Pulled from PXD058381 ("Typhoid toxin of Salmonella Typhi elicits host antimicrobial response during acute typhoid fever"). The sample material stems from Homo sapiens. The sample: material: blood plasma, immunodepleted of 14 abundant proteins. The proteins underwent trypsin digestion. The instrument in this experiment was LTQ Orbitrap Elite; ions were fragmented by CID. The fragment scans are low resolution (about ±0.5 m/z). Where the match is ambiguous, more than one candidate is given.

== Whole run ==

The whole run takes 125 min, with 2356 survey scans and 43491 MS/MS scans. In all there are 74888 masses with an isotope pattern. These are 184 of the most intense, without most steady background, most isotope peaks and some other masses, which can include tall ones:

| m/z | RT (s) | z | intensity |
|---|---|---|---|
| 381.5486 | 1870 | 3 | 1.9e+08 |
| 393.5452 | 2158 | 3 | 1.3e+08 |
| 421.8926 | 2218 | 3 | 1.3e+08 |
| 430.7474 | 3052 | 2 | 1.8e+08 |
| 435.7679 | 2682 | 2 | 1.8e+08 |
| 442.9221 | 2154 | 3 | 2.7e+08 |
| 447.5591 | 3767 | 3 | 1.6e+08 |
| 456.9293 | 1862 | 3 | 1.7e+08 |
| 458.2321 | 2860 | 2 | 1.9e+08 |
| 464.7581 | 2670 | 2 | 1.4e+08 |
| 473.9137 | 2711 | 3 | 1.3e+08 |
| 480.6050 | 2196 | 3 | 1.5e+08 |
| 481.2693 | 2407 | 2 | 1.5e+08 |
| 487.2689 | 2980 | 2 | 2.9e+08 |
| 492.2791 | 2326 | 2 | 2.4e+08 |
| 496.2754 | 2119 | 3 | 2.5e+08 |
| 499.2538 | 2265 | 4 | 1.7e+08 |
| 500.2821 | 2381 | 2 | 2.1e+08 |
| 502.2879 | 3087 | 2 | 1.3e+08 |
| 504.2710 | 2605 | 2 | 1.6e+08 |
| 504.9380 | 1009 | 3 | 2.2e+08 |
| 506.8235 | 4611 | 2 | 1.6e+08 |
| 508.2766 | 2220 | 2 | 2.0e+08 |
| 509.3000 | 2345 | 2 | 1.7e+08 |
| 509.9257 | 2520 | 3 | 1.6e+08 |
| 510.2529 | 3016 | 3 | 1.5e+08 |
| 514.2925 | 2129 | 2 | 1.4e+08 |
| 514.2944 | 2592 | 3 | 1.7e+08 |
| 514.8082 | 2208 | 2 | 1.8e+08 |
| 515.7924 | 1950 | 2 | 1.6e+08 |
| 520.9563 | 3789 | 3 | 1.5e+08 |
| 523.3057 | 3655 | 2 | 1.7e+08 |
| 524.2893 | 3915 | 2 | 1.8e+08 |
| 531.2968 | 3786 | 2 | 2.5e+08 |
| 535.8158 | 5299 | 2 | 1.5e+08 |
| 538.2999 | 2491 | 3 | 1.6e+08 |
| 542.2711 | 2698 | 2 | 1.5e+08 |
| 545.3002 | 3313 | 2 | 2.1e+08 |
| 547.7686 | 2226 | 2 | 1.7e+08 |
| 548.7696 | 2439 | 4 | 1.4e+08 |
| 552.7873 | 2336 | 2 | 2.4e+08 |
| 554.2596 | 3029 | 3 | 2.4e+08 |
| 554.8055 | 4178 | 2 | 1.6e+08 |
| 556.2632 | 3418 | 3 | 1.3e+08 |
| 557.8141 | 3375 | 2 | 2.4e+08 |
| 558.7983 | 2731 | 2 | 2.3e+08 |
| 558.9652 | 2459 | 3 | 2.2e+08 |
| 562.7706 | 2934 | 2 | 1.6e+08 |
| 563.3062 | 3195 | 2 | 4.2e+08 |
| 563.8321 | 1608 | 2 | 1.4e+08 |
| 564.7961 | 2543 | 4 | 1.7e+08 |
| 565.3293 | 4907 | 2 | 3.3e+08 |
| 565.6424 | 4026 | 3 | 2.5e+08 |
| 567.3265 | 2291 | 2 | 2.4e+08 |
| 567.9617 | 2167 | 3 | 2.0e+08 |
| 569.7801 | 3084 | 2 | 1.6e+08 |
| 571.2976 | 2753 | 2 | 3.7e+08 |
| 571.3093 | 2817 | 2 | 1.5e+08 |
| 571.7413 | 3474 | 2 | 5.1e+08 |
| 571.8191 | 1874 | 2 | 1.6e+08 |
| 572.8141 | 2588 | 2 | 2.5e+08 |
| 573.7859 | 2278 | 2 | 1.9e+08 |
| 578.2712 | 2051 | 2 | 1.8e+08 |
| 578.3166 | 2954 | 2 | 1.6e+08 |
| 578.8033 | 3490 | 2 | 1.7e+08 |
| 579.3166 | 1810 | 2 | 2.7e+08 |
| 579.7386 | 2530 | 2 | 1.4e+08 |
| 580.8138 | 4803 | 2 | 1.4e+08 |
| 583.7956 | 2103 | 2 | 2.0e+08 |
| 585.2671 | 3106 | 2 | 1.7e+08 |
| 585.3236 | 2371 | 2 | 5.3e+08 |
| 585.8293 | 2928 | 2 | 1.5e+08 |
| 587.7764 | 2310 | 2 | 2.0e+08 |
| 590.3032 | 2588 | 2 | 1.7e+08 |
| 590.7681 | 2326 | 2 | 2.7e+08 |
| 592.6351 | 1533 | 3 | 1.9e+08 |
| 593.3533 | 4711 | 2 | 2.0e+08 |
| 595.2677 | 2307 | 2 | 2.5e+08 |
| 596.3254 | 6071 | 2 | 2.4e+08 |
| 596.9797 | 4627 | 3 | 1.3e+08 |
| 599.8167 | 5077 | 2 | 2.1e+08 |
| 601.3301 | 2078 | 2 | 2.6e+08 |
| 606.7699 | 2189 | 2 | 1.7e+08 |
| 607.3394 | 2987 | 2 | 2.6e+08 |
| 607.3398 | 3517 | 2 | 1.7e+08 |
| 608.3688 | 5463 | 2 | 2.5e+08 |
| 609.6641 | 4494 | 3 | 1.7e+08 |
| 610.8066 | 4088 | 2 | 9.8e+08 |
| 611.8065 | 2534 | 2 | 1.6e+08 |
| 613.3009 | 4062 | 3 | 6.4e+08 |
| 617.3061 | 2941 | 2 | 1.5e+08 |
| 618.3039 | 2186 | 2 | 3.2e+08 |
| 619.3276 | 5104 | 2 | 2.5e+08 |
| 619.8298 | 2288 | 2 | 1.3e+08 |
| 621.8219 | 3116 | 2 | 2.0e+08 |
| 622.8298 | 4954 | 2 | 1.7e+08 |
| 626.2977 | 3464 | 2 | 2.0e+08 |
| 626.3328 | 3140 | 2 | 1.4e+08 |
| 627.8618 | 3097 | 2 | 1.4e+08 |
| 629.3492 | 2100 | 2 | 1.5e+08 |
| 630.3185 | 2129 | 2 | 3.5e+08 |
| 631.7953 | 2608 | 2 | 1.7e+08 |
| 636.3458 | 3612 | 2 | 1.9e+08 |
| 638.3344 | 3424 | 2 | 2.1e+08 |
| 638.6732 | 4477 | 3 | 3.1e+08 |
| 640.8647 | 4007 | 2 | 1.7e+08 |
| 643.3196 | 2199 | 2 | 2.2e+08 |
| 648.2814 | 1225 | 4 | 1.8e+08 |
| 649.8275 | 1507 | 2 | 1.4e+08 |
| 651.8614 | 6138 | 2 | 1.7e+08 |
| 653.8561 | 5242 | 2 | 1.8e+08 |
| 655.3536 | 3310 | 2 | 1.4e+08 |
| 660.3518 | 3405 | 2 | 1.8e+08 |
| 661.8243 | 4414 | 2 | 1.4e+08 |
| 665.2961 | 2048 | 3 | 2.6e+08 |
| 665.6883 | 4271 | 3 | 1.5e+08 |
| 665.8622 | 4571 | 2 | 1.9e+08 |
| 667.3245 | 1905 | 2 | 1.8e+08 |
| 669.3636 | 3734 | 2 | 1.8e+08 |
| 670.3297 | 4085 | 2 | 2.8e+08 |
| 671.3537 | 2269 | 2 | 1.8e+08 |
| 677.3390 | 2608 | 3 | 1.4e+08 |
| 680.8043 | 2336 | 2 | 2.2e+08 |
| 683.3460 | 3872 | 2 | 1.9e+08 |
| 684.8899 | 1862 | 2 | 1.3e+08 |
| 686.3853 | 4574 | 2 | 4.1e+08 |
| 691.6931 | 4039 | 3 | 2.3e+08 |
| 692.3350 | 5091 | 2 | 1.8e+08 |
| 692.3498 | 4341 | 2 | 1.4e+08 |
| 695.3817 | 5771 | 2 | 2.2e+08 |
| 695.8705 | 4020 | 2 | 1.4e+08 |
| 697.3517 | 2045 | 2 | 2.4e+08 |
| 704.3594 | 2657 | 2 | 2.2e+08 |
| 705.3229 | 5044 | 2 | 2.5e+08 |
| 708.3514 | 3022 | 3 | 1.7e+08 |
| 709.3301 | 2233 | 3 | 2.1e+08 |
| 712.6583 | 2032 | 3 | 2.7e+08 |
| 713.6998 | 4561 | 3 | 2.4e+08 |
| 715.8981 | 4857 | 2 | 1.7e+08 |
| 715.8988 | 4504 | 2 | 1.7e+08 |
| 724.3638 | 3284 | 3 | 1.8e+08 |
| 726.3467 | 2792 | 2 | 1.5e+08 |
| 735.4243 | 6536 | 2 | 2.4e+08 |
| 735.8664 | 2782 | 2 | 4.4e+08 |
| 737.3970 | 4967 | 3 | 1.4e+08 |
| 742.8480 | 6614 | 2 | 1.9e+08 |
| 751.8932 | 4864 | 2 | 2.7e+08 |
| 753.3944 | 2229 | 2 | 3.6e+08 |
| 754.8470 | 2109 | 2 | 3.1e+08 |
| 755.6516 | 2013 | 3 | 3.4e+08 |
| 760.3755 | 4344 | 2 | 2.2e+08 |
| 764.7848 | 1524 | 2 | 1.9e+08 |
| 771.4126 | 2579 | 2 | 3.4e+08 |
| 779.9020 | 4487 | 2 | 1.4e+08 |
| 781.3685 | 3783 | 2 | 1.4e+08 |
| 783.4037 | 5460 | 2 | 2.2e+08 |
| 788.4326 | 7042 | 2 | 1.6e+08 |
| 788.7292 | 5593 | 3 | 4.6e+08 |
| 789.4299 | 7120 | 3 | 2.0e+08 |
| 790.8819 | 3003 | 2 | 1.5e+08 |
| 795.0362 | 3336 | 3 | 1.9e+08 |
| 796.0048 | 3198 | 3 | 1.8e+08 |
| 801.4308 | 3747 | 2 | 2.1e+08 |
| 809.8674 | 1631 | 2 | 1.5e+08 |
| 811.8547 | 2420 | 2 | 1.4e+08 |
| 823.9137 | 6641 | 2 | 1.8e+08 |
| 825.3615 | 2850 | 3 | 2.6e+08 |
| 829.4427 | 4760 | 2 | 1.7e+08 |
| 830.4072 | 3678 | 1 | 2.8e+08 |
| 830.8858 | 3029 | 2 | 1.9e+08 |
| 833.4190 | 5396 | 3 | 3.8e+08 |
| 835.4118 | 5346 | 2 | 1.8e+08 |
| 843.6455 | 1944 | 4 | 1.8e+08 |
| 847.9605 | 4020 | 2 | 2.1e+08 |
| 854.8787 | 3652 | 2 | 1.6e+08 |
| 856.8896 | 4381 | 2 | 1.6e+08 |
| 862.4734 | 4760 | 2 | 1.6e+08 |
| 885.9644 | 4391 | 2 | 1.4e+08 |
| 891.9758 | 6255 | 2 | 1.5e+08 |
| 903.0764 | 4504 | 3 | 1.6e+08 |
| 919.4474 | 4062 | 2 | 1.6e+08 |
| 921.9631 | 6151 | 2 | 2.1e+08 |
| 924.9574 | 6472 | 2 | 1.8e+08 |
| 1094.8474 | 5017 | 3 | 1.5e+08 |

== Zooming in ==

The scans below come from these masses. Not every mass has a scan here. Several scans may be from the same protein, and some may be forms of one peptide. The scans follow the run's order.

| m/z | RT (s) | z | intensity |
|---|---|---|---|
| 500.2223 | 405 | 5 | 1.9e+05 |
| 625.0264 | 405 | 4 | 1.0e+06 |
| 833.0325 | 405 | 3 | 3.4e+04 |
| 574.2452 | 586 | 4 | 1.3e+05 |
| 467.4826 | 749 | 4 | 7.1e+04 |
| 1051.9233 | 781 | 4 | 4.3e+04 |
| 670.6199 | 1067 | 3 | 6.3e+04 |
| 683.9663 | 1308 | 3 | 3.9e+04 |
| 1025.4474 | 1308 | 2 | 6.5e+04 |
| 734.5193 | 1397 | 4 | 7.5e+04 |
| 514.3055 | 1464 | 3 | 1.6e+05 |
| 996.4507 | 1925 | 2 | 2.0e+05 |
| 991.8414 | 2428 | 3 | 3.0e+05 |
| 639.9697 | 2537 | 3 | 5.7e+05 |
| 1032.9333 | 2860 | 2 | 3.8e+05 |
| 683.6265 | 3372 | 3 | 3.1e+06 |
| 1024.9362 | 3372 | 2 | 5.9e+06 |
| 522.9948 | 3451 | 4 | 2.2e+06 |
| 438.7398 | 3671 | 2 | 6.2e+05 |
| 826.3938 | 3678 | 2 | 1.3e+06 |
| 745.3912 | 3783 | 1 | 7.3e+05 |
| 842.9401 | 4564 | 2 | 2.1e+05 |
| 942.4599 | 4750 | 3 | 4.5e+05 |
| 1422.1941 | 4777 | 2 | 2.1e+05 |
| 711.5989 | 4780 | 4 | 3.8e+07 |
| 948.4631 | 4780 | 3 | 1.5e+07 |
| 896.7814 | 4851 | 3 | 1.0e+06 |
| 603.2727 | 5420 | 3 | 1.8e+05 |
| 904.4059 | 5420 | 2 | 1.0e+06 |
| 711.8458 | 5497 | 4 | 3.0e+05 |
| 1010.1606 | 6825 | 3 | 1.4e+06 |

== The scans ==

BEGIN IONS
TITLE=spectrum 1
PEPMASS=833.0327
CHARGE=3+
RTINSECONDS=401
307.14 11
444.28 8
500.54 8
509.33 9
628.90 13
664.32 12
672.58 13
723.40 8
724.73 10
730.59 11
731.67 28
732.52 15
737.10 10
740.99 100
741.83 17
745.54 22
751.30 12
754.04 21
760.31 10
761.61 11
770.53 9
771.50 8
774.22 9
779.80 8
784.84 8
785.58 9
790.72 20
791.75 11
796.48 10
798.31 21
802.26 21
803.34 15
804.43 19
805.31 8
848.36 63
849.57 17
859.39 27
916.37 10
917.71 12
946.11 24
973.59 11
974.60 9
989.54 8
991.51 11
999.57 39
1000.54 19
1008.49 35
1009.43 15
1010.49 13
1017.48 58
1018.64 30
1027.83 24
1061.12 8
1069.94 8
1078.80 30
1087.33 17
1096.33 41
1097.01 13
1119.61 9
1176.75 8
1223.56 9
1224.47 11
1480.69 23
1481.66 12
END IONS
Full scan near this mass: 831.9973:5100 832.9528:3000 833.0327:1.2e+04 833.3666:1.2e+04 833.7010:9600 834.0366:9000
Peak identities:
- 307.14: y2
- 444.28: y3
- 664.32: y5
- 751.30: y6
- 848.36: y7
- 1008.49: y8
- 1223.56: y10
- 1480.69: y12
- 740.99: y12++
- 1078.80: y18++
- 859.39: b7
- 916.37: b8
- 1017.48: b9
- 509.33: b9++
- 745.54: b13++
- 917.71: b16++
- 946.11: b17++
- 1096.33: b19++
- 999.57: b9-H2O
- 628.90: b11-H2O++
- 989.54: a9
- 1000.54: b9-H2O 13C
- 1009.43: y8 13C
- 1018.64: b9 13C
- 1481.66: y12 13C
Proposed peptide: GKRPYQEGTPC(cam)SQC(cam)PSGYHC(cam)K 99%

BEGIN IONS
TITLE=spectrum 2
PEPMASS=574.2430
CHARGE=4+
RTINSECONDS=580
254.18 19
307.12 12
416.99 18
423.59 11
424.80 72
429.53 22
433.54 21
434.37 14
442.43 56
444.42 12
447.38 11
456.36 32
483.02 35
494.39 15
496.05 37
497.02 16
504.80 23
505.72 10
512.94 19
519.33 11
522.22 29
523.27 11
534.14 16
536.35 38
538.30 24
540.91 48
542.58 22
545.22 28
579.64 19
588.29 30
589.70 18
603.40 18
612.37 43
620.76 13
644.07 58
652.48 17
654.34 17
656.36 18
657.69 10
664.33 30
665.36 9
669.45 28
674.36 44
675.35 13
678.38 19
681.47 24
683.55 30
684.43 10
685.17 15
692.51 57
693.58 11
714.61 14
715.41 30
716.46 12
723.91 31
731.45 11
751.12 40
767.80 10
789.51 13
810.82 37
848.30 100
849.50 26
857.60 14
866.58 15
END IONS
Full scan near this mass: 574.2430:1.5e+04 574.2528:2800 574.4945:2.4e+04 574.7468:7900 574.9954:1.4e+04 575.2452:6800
Against scan 1, the neutral mass is about 203.13 Da lighter. Recurring here: scan 1's y2, y5, y6 and y7. Moved by the same mass, divided by the ion's charge: scan 1's b13++ to 644.07 (b11++ here).
Peak identities:
- 307.12: y2
- 664.33: y5
- 751.12: y6
- 848.30: y7
- 424.80: y7++
- 612.37: y10++
- 692.51: y11++
- 810.82: y14++
- 540.91: y14+++
- 254.18: b2
- 545.22: b4
- 674.36: b5
- 456.36: b8++
- 536.35: b9++
- 579.64: b10++
- 644.07: b11++
- 723.91: b12++
- 665.36: y5 13C
- 675.35: b5 13C
- 849.50: y7 13C
Proposed peptide: RPYQEGT(-h2o)PC(cam)SQC(cam)PSGYHC(cam)K 85%; something unlisted 15%

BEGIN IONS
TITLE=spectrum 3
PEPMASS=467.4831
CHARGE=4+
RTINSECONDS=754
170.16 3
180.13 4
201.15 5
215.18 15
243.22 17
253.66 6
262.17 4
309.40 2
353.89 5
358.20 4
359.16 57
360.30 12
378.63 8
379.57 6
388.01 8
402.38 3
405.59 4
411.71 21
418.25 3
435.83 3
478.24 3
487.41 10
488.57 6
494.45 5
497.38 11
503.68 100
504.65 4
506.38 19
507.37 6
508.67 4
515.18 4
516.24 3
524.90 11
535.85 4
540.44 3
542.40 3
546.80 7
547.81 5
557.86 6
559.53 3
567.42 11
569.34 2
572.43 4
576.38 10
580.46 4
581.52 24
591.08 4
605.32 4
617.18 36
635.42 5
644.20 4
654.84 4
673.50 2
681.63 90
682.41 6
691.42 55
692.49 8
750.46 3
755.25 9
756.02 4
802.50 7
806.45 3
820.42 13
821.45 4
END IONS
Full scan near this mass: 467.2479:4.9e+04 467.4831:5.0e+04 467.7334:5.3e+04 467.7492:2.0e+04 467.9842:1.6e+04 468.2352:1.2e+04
Peak identities:
- 262.17: y2
- 506.38: y4
- 635.42: y5
- 524.90: b10++
- 581.52: b11++
- 617.18: b12++
- 411.71: b12+++
- 681.63: b13++
- 359.16: y3 or b3
- 487.41: y9++ or b9-H2O++
- 503.68: y14+++ or b14+++
- 755.25: y14++ or b14++
- 507.37: y4 13C
Proposed peptide: TKESSSHHPGIAEFPSR 99%

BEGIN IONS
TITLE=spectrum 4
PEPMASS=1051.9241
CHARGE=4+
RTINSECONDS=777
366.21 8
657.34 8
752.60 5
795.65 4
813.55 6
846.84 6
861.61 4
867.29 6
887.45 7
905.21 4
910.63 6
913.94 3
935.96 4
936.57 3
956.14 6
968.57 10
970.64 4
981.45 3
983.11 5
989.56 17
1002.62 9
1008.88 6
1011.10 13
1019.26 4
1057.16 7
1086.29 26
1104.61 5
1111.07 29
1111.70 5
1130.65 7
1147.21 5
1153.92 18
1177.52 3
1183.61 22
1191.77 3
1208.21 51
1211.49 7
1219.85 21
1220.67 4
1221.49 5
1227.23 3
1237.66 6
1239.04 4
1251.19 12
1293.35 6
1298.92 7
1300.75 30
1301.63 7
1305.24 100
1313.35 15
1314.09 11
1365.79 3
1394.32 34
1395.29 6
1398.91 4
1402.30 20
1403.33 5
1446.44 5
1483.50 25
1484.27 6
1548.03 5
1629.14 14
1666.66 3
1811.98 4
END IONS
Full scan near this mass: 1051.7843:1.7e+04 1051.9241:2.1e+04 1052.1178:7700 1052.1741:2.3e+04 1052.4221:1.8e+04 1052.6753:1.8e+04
Peak identities: none
Proposed peptide: none found

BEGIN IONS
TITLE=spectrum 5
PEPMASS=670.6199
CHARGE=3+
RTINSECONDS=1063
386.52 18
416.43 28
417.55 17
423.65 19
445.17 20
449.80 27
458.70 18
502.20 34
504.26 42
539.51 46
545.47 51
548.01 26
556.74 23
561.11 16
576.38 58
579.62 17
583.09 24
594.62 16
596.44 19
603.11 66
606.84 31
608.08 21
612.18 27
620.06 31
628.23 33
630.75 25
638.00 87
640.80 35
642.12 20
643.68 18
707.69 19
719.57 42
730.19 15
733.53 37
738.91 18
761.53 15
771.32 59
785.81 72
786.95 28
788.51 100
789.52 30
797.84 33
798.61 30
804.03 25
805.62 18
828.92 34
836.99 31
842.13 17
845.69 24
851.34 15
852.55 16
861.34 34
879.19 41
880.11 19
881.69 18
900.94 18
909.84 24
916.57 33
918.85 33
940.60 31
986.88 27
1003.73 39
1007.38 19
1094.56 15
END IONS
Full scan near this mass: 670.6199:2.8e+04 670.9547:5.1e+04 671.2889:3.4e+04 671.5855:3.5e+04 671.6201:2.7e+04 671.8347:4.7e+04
Peak identities:
- 416.43: y3
- 545.47: y4
- 788.51: y6
- 916.57: y7
- 1003.73: y8
- 502.20: y8++
- 881.69: y14++
- 1007.38: b8
- 504.26: b8++
- 1094.56: b9
- 548.01: b9++
- 612.18: b10++
- 733.53: b12++
- 797.84: b13++
- 918.85: b15++
- 845.69: b14-H2O++
- 789.52: y6 13C
Proposed peptide: TFHADM(ox)C(cam)QSQNEELQR 98%

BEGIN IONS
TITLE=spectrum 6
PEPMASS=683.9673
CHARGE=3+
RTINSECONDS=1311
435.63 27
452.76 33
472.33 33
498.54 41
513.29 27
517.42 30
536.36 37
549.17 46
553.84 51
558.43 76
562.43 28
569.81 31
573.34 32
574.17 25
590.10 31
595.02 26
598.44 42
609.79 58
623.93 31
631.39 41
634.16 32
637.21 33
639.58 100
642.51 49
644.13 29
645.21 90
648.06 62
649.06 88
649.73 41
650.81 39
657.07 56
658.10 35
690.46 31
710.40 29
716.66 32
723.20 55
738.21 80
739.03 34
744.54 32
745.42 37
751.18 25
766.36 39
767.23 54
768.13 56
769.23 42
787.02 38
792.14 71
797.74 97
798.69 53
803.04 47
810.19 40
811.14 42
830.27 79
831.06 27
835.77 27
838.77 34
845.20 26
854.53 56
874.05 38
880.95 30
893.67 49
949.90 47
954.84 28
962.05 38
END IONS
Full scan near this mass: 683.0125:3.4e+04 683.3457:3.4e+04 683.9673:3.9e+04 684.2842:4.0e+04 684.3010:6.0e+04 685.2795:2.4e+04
Peak identities:
- 517.42: y5
- 631.39: y6
- 744.54: y7
- 767.23: b15++
- 854.53: b17++
- 880.95: b18-H2O++
- 710.40: b14++ or b7-H2O
Proposed peptide: SYSESSSTSSSESLNSSAPR 90%

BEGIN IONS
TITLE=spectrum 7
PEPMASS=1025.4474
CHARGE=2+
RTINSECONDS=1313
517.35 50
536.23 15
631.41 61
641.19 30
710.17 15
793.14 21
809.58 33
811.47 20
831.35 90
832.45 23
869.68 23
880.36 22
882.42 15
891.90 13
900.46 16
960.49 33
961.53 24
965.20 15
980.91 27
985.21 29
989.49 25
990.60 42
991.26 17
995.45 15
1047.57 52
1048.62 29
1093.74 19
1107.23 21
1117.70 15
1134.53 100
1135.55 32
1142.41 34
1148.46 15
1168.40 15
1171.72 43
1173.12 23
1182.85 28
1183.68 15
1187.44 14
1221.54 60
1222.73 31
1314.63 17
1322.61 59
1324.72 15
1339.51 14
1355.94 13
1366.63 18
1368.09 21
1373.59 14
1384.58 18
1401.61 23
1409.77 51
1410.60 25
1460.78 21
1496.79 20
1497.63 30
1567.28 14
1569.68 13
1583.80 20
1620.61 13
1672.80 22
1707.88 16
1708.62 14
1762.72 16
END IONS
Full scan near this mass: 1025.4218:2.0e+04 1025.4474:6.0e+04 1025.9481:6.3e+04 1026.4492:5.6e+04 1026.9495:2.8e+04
Peak identities:
- 517.35: y5
- 631.41: y6
- 831.35: y8
- 960.49: y9
- 1047.57: y10
- 1134.53: y11
- 1221.54: y12
- 1322.61: y13
- 1409.77: y14
- 1496.79: y15
- 1583.80: y16
- 900.46: y18++
- 641.19: b6
- 1620.61: b16
- 1707.88: b17
- 536.23: b5-H2O
- 710.17: b7-H2O
- 811.47: b8-H2O
- 1401.61: b14-H2O
- 832.45: y8 13C
- 961.53: y9 13C
- 1048.62: y10 13C
- 1135.55: y11 13C
- 1222.73: y12 13C
- 1410.60: y14 13C
Proposed peptide: SYSESSSTSSSESLNSSAPR 99%

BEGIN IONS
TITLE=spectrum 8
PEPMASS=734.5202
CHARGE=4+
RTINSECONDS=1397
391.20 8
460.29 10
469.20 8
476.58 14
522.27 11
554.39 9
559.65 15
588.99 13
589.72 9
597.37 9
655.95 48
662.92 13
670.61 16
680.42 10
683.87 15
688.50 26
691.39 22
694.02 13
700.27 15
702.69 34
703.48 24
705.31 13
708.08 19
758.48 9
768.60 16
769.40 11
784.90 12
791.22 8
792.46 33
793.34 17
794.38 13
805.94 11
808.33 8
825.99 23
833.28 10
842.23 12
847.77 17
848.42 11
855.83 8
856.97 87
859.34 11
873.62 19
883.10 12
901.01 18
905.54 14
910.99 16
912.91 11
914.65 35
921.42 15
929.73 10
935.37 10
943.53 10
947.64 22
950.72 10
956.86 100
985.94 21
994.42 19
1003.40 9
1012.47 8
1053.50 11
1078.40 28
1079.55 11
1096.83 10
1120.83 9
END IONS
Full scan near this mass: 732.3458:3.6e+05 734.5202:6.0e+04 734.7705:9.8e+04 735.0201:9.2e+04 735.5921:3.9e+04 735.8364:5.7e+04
Peak identities:
- 391.20: y3
- 655.95: y10++
- 792.46: y13++
- 856.97: y14++
- 914.65: y15++
- 994.42: y16++
- 460.29: b4
- 833.28: b8
- 935.37: b17++
Proposed peptide: SLVC(cam)NGDSDC(cam)DEDSADEDRC(cam)EDSER 90%

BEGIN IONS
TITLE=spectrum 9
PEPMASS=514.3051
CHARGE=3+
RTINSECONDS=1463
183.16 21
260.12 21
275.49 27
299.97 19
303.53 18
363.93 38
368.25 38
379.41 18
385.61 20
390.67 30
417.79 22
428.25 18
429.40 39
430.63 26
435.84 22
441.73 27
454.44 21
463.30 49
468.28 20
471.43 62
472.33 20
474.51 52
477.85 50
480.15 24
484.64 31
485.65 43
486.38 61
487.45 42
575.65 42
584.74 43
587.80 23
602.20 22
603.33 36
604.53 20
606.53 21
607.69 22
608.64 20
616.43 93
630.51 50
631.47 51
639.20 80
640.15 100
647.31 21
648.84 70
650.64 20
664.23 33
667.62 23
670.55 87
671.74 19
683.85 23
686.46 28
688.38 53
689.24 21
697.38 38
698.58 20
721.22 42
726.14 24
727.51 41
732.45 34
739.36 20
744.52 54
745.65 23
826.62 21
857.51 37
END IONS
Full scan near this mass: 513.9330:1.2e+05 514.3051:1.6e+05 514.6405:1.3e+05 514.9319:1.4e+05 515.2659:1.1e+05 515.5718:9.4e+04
Peak identities:
- 363.93: b7++
- 857.51: b8
- 429.40: b8++
- 697.38: b13++
Proposed peptide: LADGLQKMVPLLNK via the M+1 peak 55%; KKVEAQLQELQVK 5%; something unlisted 40%

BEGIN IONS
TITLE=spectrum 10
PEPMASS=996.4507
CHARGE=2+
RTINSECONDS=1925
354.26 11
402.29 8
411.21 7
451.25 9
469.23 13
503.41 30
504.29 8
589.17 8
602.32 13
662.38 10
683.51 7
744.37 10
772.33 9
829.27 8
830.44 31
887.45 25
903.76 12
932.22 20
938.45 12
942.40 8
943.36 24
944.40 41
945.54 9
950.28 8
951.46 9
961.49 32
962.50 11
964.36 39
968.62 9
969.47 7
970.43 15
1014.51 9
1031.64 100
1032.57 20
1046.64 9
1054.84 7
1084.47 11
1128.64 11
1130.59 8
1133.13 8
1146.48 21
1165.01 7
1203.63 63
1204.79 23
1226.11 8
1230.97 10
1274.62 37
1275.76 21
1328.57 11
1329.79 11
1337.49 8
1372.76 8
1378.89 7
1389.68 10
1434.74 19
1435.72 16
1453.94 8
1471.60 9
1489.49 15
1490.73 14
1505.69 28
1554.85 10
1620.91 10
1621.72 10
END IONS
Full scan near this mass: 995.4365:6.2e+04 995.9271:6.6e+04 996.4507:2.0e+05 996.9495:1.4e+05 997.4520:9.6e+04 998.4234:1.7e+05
Peak identities:
- 402.29: y3
- 503.41: y4
- 602.32: y5
- 830.44: y7
- 887.45: y8
- 944.40: y9
- 1031.64: y10
- 1146.48: y11
- 1203.63: y12
- 1274.62: y13
- 1434.74: y14
- 1505.69: y15
- 1620.91: y16
- 903.76: y18++
- 932.22: y19++
- 961.49: b10
- 1489.49: b16
- 1014.51: y10-NH3
- 1128.64: y11-H2O
- 354.26: b4-H2O
- 469.23: b5-H2O
- 772.33: b8-NH3
- 829.27: b9-NH3
- 943.36: b10-H2O
- 1372.76: b15-H2O
- 1471.60: b16-H2O
- 504.29: y4 13C
- 945.54: y9 13C
- 962.50: b10 13C
- 1032.57: y10 13C
- 1204.79: y12 13C
- 1275.76: y13 13C
- 1435.72: y14 13C
- 1621.72: y16 13C
Proposed peptide: EGGKDAC(cam)AGDSGGPMVTLNR 99%

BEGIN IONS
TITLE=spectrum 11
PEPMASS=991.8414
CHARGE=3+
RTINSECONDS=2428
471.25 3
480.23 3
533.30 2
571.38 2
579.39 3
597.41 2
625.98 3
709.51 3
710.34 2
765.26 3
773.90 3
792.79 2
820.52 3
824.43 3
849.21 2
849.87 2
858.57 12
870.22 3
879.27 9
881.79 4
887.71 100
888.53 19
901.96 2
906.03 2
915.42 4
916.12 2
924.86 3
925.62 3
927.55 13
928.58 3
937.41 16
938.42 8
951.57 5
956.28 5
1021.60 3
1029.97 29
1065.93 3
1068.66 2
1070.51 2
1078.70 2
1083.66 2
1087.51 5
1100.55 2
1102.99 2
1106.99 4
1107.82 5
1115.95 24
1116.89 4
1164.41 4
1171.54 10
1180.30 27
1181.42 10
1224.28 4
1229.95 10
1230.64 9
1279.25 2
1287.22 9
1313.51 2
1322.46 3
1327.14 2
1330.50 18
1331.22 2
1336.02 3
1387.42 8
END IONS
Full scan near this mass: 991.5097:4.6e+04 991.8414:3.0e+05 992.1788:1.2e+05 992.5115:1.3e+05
Peak identities:
- 773.90: y13++
- 937.41: y16++
- 1029.97: y18++
- 1087.51: y19++
- 1115.95: y20++
- 1180.30: y21++
- 1229.95: y22++
- 1287.22: y23++
- 858.57: y23+++
- 1330.50: y24++
- 1387.42: y25++
- 915.42: b9
- 1100.55: b11
- 597.41: b6-NH3
- 887.71: y24+++ or y15++
- 1171.54: y21-H2O++ or a12
Proposed peptide: SLLSNVEGDNAVPMQHN(deam)NRPTQPLKGR 25%; SLLSNVEGDNAVPMQ(deam)HNNRPTQPLKGR 25%; SLLSNVEGDNAVPMQHNN(deam)RPTQPLKGR 25%; SLLSNVEGDNAVPMQHNNRPTQ(deam)PLKGR 10%; something unlisted 15%

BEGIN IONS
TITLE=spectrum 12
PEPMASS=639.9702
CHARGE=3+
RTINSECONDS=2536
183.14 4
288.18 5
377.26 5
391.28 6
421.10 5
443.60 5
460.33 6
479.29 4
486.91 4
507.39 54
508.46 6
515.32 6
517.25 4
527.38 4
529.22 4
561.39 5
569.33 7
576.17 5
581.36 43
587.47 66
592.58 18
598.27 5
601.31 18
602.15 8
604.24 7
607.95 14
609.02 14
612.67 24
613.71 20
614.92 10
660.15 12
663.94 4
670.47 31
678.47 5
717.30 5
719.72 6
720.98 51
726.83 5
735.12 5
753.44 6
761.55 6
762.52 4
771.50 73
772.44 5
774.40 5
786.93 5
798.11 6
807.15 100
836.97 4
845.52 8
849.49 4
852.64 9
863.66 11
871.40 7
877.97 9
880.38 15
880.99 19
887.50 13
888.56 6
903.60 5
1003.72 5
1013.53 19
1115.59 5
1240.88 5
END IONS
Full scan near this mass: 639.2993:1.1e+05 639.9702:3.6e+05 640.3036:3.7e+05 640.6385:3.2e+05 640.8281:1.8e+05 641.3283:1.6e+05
Peak identities:
- 1013.53: y8
- 507.39: y8++
- 592.58: y10++
- 670.47: y12++
- 720.98: y13++
- 771.50: y14++
- 807.15: y15++
- 880.38: y16++
- 587.47: y16+++
- 377.26: b4
- 678.47: b7
- 288.18: b3-H2O
- 660.15: b7-H2O
- 717.30: b8-H2O
- 887.50: b10-H2O
- 581.36: b12++ or y16-H2O+++
- 888.56: b10-H2O 13C
Proposed peptide: GTM(ox)ATTVGGLPC(cam)QAWSHK 90%

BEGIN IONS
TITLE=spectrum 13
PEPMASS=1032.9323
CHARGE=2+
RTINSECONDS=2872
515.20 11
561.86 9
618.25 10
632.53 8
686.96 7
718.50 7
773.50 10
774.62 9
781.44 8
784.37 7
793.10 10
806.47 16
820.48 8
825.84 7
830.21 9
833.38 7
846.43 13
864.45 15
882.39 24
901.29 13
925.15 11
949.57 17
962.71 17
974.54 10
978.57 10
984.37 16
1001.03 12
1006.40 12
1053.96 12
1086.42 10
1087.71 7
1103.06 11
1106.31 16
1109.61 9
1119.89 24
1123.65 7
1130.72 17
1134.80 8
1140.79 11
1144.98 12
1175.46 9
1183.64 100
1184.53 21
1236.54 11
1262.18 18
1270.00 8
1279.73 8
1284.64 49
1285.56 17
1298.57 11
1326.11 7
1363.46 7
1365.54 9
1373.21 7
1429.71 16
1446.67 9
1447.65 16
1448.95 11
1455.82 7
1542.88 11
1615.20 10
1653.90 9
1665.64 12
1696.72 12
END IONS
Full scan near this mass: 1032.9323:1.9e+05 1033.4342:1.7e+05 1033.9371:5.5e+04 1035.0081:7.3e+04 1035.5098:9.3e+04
Peak identities:
- 773.50: y5
- 901.29: y6
- 1086.42: y8
- 1183.64: y9
- 1284.64: y10
- 1447.65: y11
- 1665.64: y13
- 833.38: y13++
- 618.25: b7
- 781.44: b8
- 882.39: b9
- 1455.82: b14
- 1429.71: y11-H2O
- 864.45: b9-H2O
- 1184.53: y9 13C
- 1285.56: y10 13C
Proposed peptide: GGDVASMYTPNAQYC(cam)QM(ox)R 99%

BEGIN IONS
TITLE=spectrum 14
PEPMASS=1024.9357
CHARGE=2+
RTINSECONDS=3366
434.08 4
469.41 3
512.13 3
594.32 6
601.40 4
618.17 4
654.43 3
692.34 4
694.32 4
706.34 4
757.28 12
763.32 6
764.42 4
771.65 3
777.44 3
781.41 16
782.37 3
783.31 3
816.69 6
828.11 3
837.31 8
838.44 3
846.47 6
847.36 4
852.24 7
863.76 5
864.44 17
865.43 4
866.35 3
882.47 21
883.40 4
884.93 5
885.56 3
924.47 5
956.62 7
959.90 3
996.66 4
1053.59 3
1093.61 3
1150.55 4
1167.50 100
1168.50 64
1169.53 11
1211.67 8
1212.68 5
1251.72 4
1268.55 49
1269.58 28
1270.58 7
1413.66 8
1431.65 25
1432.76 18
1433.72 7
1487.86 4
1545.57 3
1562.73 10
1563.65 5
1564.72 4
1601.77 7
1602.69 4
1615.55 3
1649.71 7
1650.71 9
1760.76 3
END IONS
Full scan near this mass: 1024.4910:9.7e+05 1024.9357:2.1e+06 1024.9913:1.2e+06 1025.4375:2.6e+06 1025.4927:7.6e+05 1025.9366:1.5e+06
Compared with scan 13, this peptide measures about 15.99 Da lighter. Shared peaks include that scan's b7, b8 and b9. Moved by the same mass: scan 13's y5 to 757.28, y6 to 885.56, y9 to 1167.50, y10 to 1268.55, y11 to 1431.65.
Peak identities:
- 594.32: y4
- 757.28: y5
- 885.56: y6
- 1167.50: y9
- 1268.55: y10
- 1431.65: y11
- 1562.73: y12
- 1649.71: y13
- 996.66: y17++
- 618.17: b7
- 781.41: b8
- 882.47: b9
- 1093.61: b11
- 1150.55: y9-NH3
- 1413.66: y11-H2O
- 763.32: b8-H2O
- 864.44: b9-H2O
- 782.37: b8 13C
- 865.43: b9-H2O 13C
- 883.40: b9 13C
- 1168.50: y9 13C
- 1269.58: y10 13C
- 1432.76: y11 13C
- 1563.65: y12 13C
- 1650.71: y13 13C
Proposed peptide: GGDVASMYTPNAQYC(cam)QMR 99%

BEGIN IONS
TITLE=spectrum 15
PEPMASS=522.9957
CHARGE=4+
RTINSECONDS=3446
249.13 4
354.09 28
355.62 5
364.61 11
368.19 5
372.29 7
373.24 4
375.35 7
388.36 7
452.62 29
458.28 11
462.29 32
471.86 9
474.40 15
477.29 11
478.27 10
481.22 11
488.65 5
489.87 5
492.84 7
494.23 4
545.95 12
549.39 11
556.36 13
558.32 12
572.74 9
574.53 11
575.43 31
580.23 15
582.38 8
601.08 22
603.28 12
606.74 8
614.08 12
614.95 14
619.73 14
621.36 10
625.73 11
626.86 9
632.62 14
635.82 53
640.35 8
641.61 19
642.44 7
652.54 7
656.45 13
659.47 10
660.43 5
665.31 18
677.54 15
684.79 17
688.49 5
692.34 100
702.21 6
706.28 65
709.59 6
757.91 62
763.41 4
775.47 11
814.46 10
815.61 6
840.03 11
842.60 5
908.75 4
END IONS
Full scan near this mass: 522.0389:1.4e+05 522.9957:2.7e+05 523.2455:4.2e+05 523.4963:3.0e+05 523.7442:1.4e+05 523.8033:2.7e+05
Peak identities:
- 580.23: y11++
- 462.29: y14+++
- 635.82: b14++
- 842.60: b18++
- 692.34: y14++ or b15++
- 706.28: y6 or b7
Proposed peptide: QASGDSC(cam)GAPGPANISGRMQK 70%; DDKHEQDMVNGIMLSVEK via the M+1 peak 10%; something unlisted 20%

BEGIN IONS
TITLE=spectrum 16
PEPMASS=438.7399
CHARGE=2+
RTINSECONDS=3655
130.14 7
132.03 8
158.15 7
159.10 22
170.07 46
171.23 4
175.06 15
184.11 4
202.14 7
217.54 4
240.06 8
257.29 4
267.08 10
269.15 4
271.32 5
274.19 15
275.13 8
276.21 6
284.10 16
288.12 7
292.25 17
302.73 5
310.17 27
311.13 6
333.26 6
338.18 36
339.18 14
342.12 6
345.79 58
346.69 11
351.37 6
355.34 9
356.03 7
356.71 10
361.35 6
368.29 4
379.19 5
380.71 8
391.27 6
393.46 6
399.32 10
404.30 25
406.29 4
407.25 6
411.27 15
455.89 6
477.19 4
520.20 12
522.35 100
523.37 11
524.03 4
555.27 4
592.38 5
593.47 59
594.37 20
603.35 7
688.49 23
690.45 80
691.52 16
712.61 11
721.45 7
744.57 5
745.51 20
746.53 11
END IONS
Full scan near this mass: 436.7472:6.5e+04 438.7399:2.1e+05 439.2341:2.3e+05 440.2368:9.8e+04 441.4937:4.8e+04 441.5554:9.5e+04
Peak identities:
- 175.06: y1
- 522.35: y4
- 593.47: y5
- 690.45: y6
- 345.79: y6++
- 284.10: b2
- 355.34: b3
- 158.15: y1-NH3
- 406.29: y3-NH3
- 523.37: y4 13C
- 594.37: y5 13C
- 691.52: y6 13C
Proposed peptide: WPAVFTR 99%

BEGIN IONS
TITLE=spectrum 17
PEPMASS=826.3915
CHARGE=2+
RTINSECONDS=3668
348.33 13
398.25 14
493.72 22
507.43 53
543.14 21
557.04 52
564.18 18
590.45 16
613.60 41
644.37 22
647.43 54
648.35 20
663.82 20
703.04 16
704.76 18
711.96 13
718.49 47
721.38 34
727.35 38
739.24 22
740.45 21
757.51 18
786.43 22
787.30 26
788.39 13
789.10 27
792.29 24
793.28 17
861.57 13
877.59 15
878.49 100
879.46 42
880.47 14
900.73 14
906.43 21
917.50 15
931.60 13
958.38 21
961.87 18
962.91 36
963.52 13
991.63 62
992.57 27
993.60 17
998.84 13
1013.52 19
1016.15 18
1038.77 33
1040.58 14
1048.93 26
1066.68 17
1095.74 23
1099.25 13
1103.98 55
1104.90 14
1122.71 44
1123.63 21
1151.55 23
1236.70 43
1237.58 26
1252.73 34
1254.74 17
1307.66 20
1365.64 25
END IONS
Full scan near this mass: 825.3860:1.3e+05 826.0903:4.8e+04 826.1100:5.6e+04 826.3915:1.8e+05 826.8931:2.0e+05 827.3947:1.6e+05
Peak identities:
- 348.33: y4
- 590.45: y6
- 647.43: y7
- 718.49: y8
- 878.49: y9
- 991.63: y10
- 1122.71: y11
- 1236.70: y12
- 1307.66: y13
- 398.25: b5-H2O
- 644.37: b7-NH3
- 757.51: b8-NH3
- 917.50: b9-NH3
- 648.35: y7 13C
- 879.46: y9 13C
- 992.57: y10 13C
- 1123.63: y11 13C
- 1237.58: y12 13C
Proposed peptide: GSVTANMLC(cam)AGLESGGK 99%

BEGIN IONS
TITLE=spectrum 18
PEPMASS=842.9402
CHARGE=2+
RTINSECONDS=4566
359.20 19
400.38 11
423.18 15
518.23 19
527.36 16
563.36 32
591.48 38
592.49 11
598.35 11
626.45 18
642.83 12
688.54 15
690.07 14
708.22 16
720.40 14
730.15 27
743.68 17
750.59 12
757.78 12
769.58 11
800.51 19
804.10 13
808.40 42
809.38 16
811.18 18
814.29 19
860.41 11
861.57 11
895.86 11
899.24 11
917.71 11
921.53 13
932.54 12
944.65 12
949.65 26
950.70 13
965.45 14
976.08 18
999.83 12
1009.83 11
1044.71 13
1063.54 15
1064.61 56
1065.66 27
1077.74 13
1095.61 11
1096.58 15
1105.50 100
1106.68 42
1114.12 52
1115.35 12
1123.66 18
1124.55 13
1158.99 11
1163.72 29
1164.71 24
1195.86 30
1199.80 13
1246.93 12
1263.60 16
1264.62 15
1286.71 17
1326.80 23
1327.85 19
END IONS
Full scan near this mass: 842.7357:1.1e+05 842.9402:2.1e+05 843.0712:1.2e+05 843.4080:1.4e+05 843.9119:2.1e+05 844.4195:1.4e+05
Peak identities:
- 527.36: y4
- 626.45: y5
- 949.65: y8
- 1064.61: y9
- 1163.72: y10
- 1326.80: y11
- 359.20: b3
- 950.70: y8 13C
- 1065.66: y9 13C
- 1164.71: y10 13C
- 1327.85: y11 13C
Proposed peptide: NLMYVDIPIVDHQK 90%

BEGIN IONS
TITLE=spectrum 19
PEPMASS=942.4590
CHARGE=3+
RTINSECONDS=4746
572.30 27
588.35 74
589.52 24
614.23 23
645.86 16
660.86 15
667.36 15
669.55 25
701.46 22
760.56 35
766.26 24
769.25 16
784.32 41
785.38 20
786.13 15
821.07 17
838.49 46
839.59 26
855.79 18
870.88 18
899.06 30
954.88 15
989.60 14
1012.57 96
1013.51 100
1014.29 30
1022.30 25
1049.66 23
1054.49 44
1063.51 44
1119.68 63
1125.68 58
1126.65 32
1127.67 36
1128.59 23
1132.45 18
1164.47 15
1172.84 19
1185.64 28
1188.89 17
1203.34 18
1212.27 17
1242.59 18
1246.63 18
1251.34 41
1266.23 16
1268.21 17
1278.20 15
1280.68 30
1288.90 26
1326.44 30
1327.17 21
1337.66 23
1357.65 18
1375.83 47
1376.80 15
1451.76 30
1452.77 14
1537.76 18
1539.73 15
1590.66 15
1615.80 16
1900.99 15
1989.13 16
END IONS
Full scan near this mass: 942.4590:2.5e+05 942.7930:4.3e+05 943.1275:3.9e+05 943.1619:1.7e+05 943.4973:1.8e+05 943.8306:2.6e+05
Peak identities: none
Proposed peptide: no peptide assigned

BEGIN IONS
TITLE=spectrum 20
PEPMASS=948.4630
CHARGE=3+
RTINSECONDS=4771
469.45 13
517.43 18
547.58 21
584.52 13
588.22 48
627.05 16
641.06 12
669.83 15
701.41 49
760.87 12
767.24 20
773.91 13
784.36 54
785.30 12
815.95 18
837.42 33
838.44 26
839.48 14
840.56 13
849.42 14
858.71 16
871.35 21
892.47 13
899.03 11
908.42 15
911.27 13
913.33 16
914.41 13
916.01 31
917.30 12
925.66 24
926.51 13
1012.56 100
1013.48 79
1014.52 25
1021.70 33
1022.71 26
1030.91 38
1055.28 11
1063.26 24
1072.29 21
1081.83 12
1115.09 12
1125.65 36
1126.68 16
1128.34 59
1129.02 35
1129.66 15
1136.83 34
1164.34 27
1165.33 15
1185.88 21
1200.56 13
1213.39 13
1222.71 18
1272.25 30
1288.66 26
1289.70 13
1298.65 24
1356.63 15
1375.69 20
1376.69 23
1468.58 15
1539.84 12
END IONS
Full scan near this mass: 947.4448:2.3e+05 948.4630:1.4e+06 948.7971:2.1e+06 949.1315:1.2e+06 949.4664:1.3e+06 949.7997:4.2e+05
Peak identities:
- 517.43: y4
- 588.22: y5
- 701.41: y6
- 838.44: y7
- 1012.56: y9
- 1125.65: y10
- 1288.66: y11
- 1375.69: y12
- 858.71: y16++
- 916.01: y17++
- 1030.91: y19++
- 1136.83: y21++
- 1272.25: y23++
- 784.36: b6
- 1298.65: b11
- 1468.58: b13
- 1072.29: b19++
- 1129.02: b20++
- 1164.34: b21++
- 1021.70: y19-H2O++
- 785.30: b6 13C
- 839.48: y7 13C
- 1126.68: y10 13C
- 1289.70: y11 13C
Proposed peptide: NWRDPDQTDGLGLSYLSSHIANVER 99%

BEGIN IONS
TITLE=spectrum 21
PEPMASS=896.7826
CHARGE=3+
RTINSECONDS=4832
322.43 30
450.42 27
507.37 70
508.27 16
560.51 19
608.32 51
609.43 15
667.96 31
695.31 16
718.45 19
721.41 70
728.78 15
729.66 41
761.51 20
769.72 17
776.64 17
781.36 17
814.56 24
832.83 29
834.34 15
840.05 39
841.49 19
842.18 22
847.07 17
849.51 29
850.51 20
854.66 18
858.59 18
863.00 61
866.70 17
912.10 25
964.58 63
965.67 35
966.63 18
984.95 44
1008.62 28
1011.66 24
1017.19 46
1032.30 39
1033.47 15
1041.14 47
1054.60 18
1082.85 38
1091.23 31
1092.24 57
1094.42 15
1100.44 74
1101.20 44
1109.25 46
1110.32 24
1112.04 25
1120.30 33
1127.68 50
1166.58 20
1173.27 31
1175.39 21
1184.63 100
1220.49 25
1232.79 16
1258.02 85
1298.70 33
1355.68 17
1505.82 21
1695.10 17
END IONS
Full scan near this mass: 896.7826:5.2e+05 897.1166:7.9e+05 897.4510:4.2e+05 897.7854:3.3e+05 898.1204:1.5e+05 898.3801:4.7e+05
Peak identities:
- 450.42: y3
- 507.37: y4
- 608.32: y5
- 721.41: y6
- 964.58: y8
- 1127.68: y9
- 1184.63: y10
- 1298.70: y11
- 1355.68: y12
- 728.78: y13++
- 1109.25: y20++
- 1173.27: y21++
- 858.59: y23+++
- 560.51: b10++
- 1232.79: b11
- 781.36: b15++
- 863.00: b16++
- 984.95: b18++
- 1041.14: b19++
- 1120.30: b21++
- 1258.02: b23++
- 1166.58: y10-H2O
- 1032.30: b19-H2O++
- 1082.85: b20-H2O++
- 1175.39: b22-H2O++
- 849.51: a8
- 776.64: y14-H2O++ or y21-H2O+++
- 508.27: y4 13C
- 609.43: y5 13C
- 965.67: y8 13C
Proposed peptide: DIDKPPPNIELTGNGYNELTGQFR 99%

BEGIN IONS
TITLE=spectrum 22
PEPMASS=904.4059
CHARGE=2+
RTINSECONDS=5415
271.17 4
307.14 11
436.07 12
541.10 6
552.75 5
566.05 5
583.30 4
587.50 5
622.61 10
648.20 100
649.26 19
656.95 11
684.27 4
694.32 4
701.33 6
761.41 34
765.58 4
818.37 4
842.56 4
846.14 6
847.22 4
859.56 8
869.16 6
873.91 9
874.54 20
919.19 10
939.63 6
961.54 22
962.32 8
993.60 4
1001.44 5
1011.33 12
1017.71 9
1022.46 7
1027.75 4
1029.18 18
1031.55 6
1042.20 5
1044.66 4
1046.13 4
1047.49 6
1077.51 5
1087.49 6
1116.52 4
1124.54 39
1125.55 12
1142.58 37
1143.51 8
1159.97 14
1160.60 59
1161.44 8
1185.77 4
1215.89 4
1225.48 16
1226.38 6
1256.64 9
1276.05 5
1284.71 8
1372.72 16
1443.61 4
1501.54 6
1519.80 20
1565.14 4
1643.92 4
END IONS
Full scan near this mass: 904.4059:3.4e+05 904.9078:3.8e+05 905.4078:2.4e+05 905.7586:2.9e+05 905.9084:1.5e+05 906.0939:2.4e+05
Peak identities:
- 307.14: y2
- 648.20: y5
- 761.41: y6
- 874.54: y7
- 961.54: y8
- 1124.54: y9
- 1225.48: y10
- 1372.72: y11
- 1519.80: y12
- 436.07: b3
- 583.30: b4
- 684.27: b5
- 1047.49: b8
- 1160.60: b9
- 271.17: b2-H2O
- 1142.58: b9-H2O
- 649.26: y5 13C
- 1125.55: y9 13C
- 1161.44: b9 13C
- 1226.38: y10 13C
Proposed peptide: C(cam)QFFTYSLLPEDC(cam)K 99%

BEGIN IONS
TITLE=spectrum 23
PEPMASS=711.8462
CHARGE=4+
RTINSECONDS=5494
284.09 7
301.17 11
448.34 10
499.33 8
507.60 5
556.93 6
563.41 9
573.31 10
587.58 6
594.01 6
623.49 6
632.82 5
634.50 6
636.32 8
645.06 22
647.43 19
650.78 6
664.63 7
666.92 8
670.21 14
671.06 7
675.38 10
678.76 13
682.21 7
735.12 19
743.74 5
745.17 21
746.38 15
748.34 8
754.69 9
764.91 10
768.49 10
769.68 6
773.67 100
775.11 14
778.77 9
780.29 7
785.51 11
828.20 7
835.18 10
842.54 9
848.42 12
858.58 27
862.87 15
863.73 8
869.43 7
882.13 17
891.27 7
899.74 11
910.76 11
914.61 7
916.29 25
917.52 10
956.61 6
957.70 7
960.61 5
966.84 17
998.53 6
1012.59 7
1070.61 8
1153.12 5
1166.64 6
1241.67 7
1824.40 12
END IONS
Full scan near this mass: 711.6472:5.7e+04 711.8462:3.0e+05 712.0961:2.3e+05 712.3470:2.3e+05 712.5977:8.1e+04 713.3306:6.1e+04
Compared with scan 20, this peptide measures about 0.99 Da heavier. Shared peaks include that scan's y9, y16++ and y17++.
Peak identities:
- 1012.59: y9
- 563.41: y10++
- 745.17: y13++
- 773.67: y14++
- 858.58: y16++
- 916.29: y17++
- 966.84: y18++
- 301.17: b2
- 573.31: b4
- 785.51: b6
- 594.01: b10++
- 678.76: b12++
- 778.77: b14++
- 960.61: b17++
- 499.33: y4-H2O
- 957.70: y18-H2O++
- 284.09: b2-NH3
- 768.49: b6-NH3
- 645.06: y11++ or y18+++
- 769.68: b6-NH3 13C
Proposed peptide: NWR(cit)DPDQTDGLGLSYLSSHIANVER 50%; N(deam)WRDPDQTDGLGLSYLSSHIANVER 35%; something unlisted 15%

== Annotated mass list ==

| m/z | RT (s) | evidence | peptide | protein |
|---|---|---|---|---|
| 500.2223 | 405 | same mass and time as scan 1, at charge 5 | GKRPYQEGTPC(cam)SQC(cam)PSGYHC(cam)K | PI16 |
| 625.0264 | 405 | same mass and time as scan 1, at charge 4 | GKRPYQEGTPC(cam)SQC(cam)PSGYHC(cam)K | PI16 |
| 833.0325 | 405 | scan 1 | GKRPYQEGTPC(cam)SQC(cam)PSGYHC(cam)K | PI16 |
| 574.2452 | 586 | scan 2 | RPYQEGT(-h2o)PC(cam)SQC(cam)PSGYHC(cam)K | PI16 |
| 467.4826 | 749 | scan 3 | TKESSSHHPGIAEFPSR | FGA |
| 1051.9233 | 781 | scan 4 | unknown | - |
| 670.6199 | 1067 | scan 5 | TFHADM(ox)C(cam)QSQNEELQR | AFM |
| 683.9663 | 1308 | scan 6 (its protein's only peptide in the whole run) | SYSESSSTSSSESLNSSAPR | HEG1 (rests on one peptide) |
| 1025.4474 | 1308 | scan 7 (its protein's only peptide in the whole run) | SYSESSSTSSSESLNSSAPR | HEG1 (rests on one peptide) |
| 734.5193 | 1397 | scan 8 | SLVC(cam)NGDSDC(cam)DEDSADEDRC(cam)EDSER | C7 |
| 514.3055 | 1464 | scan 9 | LADGLQKMVPLLNK via the M+1 peak (uncertain) | JUP, if the peptide is right |
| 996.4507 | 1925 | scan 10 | EGGKDAC(cam)AGDSGGPMVTLNR | MASP1 |
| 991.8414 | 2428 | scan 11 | SLLSNVEGDNAVPMQHN(deam)NRPTQPLKGR (site uncertain) | CA1 |
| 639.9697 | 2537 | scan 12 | GTM(ox)ATTVGGLPC(cam)QAWSHK | MST1 |
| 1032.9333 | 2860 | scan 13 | GGDVASMYTPNAQYC(cam)QM(ox)R | KLKB1 |
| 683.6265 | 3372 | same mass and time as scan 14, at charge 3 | GGDVASMYTPNAQYC(cam)QMR | KLKB1 |
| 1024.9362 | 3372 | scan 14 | GGDVASMYTPNAQYC(cam)QMR | KLKB1 |
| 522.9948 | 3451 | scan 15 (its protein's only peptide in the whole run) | QASGDSC(cam)GAPGPANISGRMQK (uncertain) | SPPL3, if the peptide is right (rests on one peptide) |
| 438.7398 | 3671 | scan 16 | WPAVFTR | MST1 (or a close relative) |
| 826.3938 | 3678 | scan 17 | GSVTANMLC(cam)AGLESGGK | MASP2 |
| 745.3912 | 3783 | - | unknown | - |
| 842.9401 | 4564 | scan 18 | NLMYVDIPIVDHQK | MASP2 |
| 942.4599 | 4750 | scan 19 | unknown | - |
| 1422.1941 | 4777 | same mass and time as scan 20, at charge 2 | NWRDPDQTDGLGLSYLSSHIANVER | GSN |
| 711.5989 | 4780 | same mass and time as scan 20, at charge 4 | NWRDPDQTDGLGLSYLSSHIANVER | GSN |
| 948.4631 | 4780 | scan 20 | NWRDPDQTDGLGLSYLSSHIANVER | GSN |
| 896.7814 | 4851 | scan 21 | DIDKPPPNIELTGNGYNELTGQFR | C7 |
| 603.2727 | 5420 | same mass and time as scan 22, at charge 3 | C(cam)QFFTYSLLPEDC(cam)K | KLKB1 |
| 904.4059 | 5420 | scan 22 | C(cam)QFFTYSLLPEDC(cam)K | KLKB1 |
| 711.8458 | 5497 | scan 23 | NWR(cit)DPDQTDGLGLSYLSSHIANVER (site uncertain) | GSN |
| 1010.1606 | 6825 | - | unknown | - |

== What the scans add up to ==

- Scans 1 and 2: 2 peptides of Peptidase inhibitor 16 (PI16, Q6UXB8). These scans cover residues 173-193 of its 463 residues.
- Scans 8 and 21: 2 peptides of Complement component C7 (C7, P10643). These scans cover residues 100-124 and 129-152 of its 843 residues.
- Scans 12 and 16: 2 peptides of Hepatocyte growth factor-like protein (MST1, P26927). These scans cover residues 120-137 and 690-696 of its 711 residues. 1 of the peptides could also come from a close relative.
- Scans 13, 14 and 22: 2 peptides of Plasma kallikrein (KLKB1, P03952). These scans cover residues 33-50 and 328-341 of its 638 residues.
- Scans 17 and 18: 2 peptides of Mannan-binding lectin serine protease 2 (MASP2, O00187). These scans cover residues 584-597 and 610-626 of its 686 residues.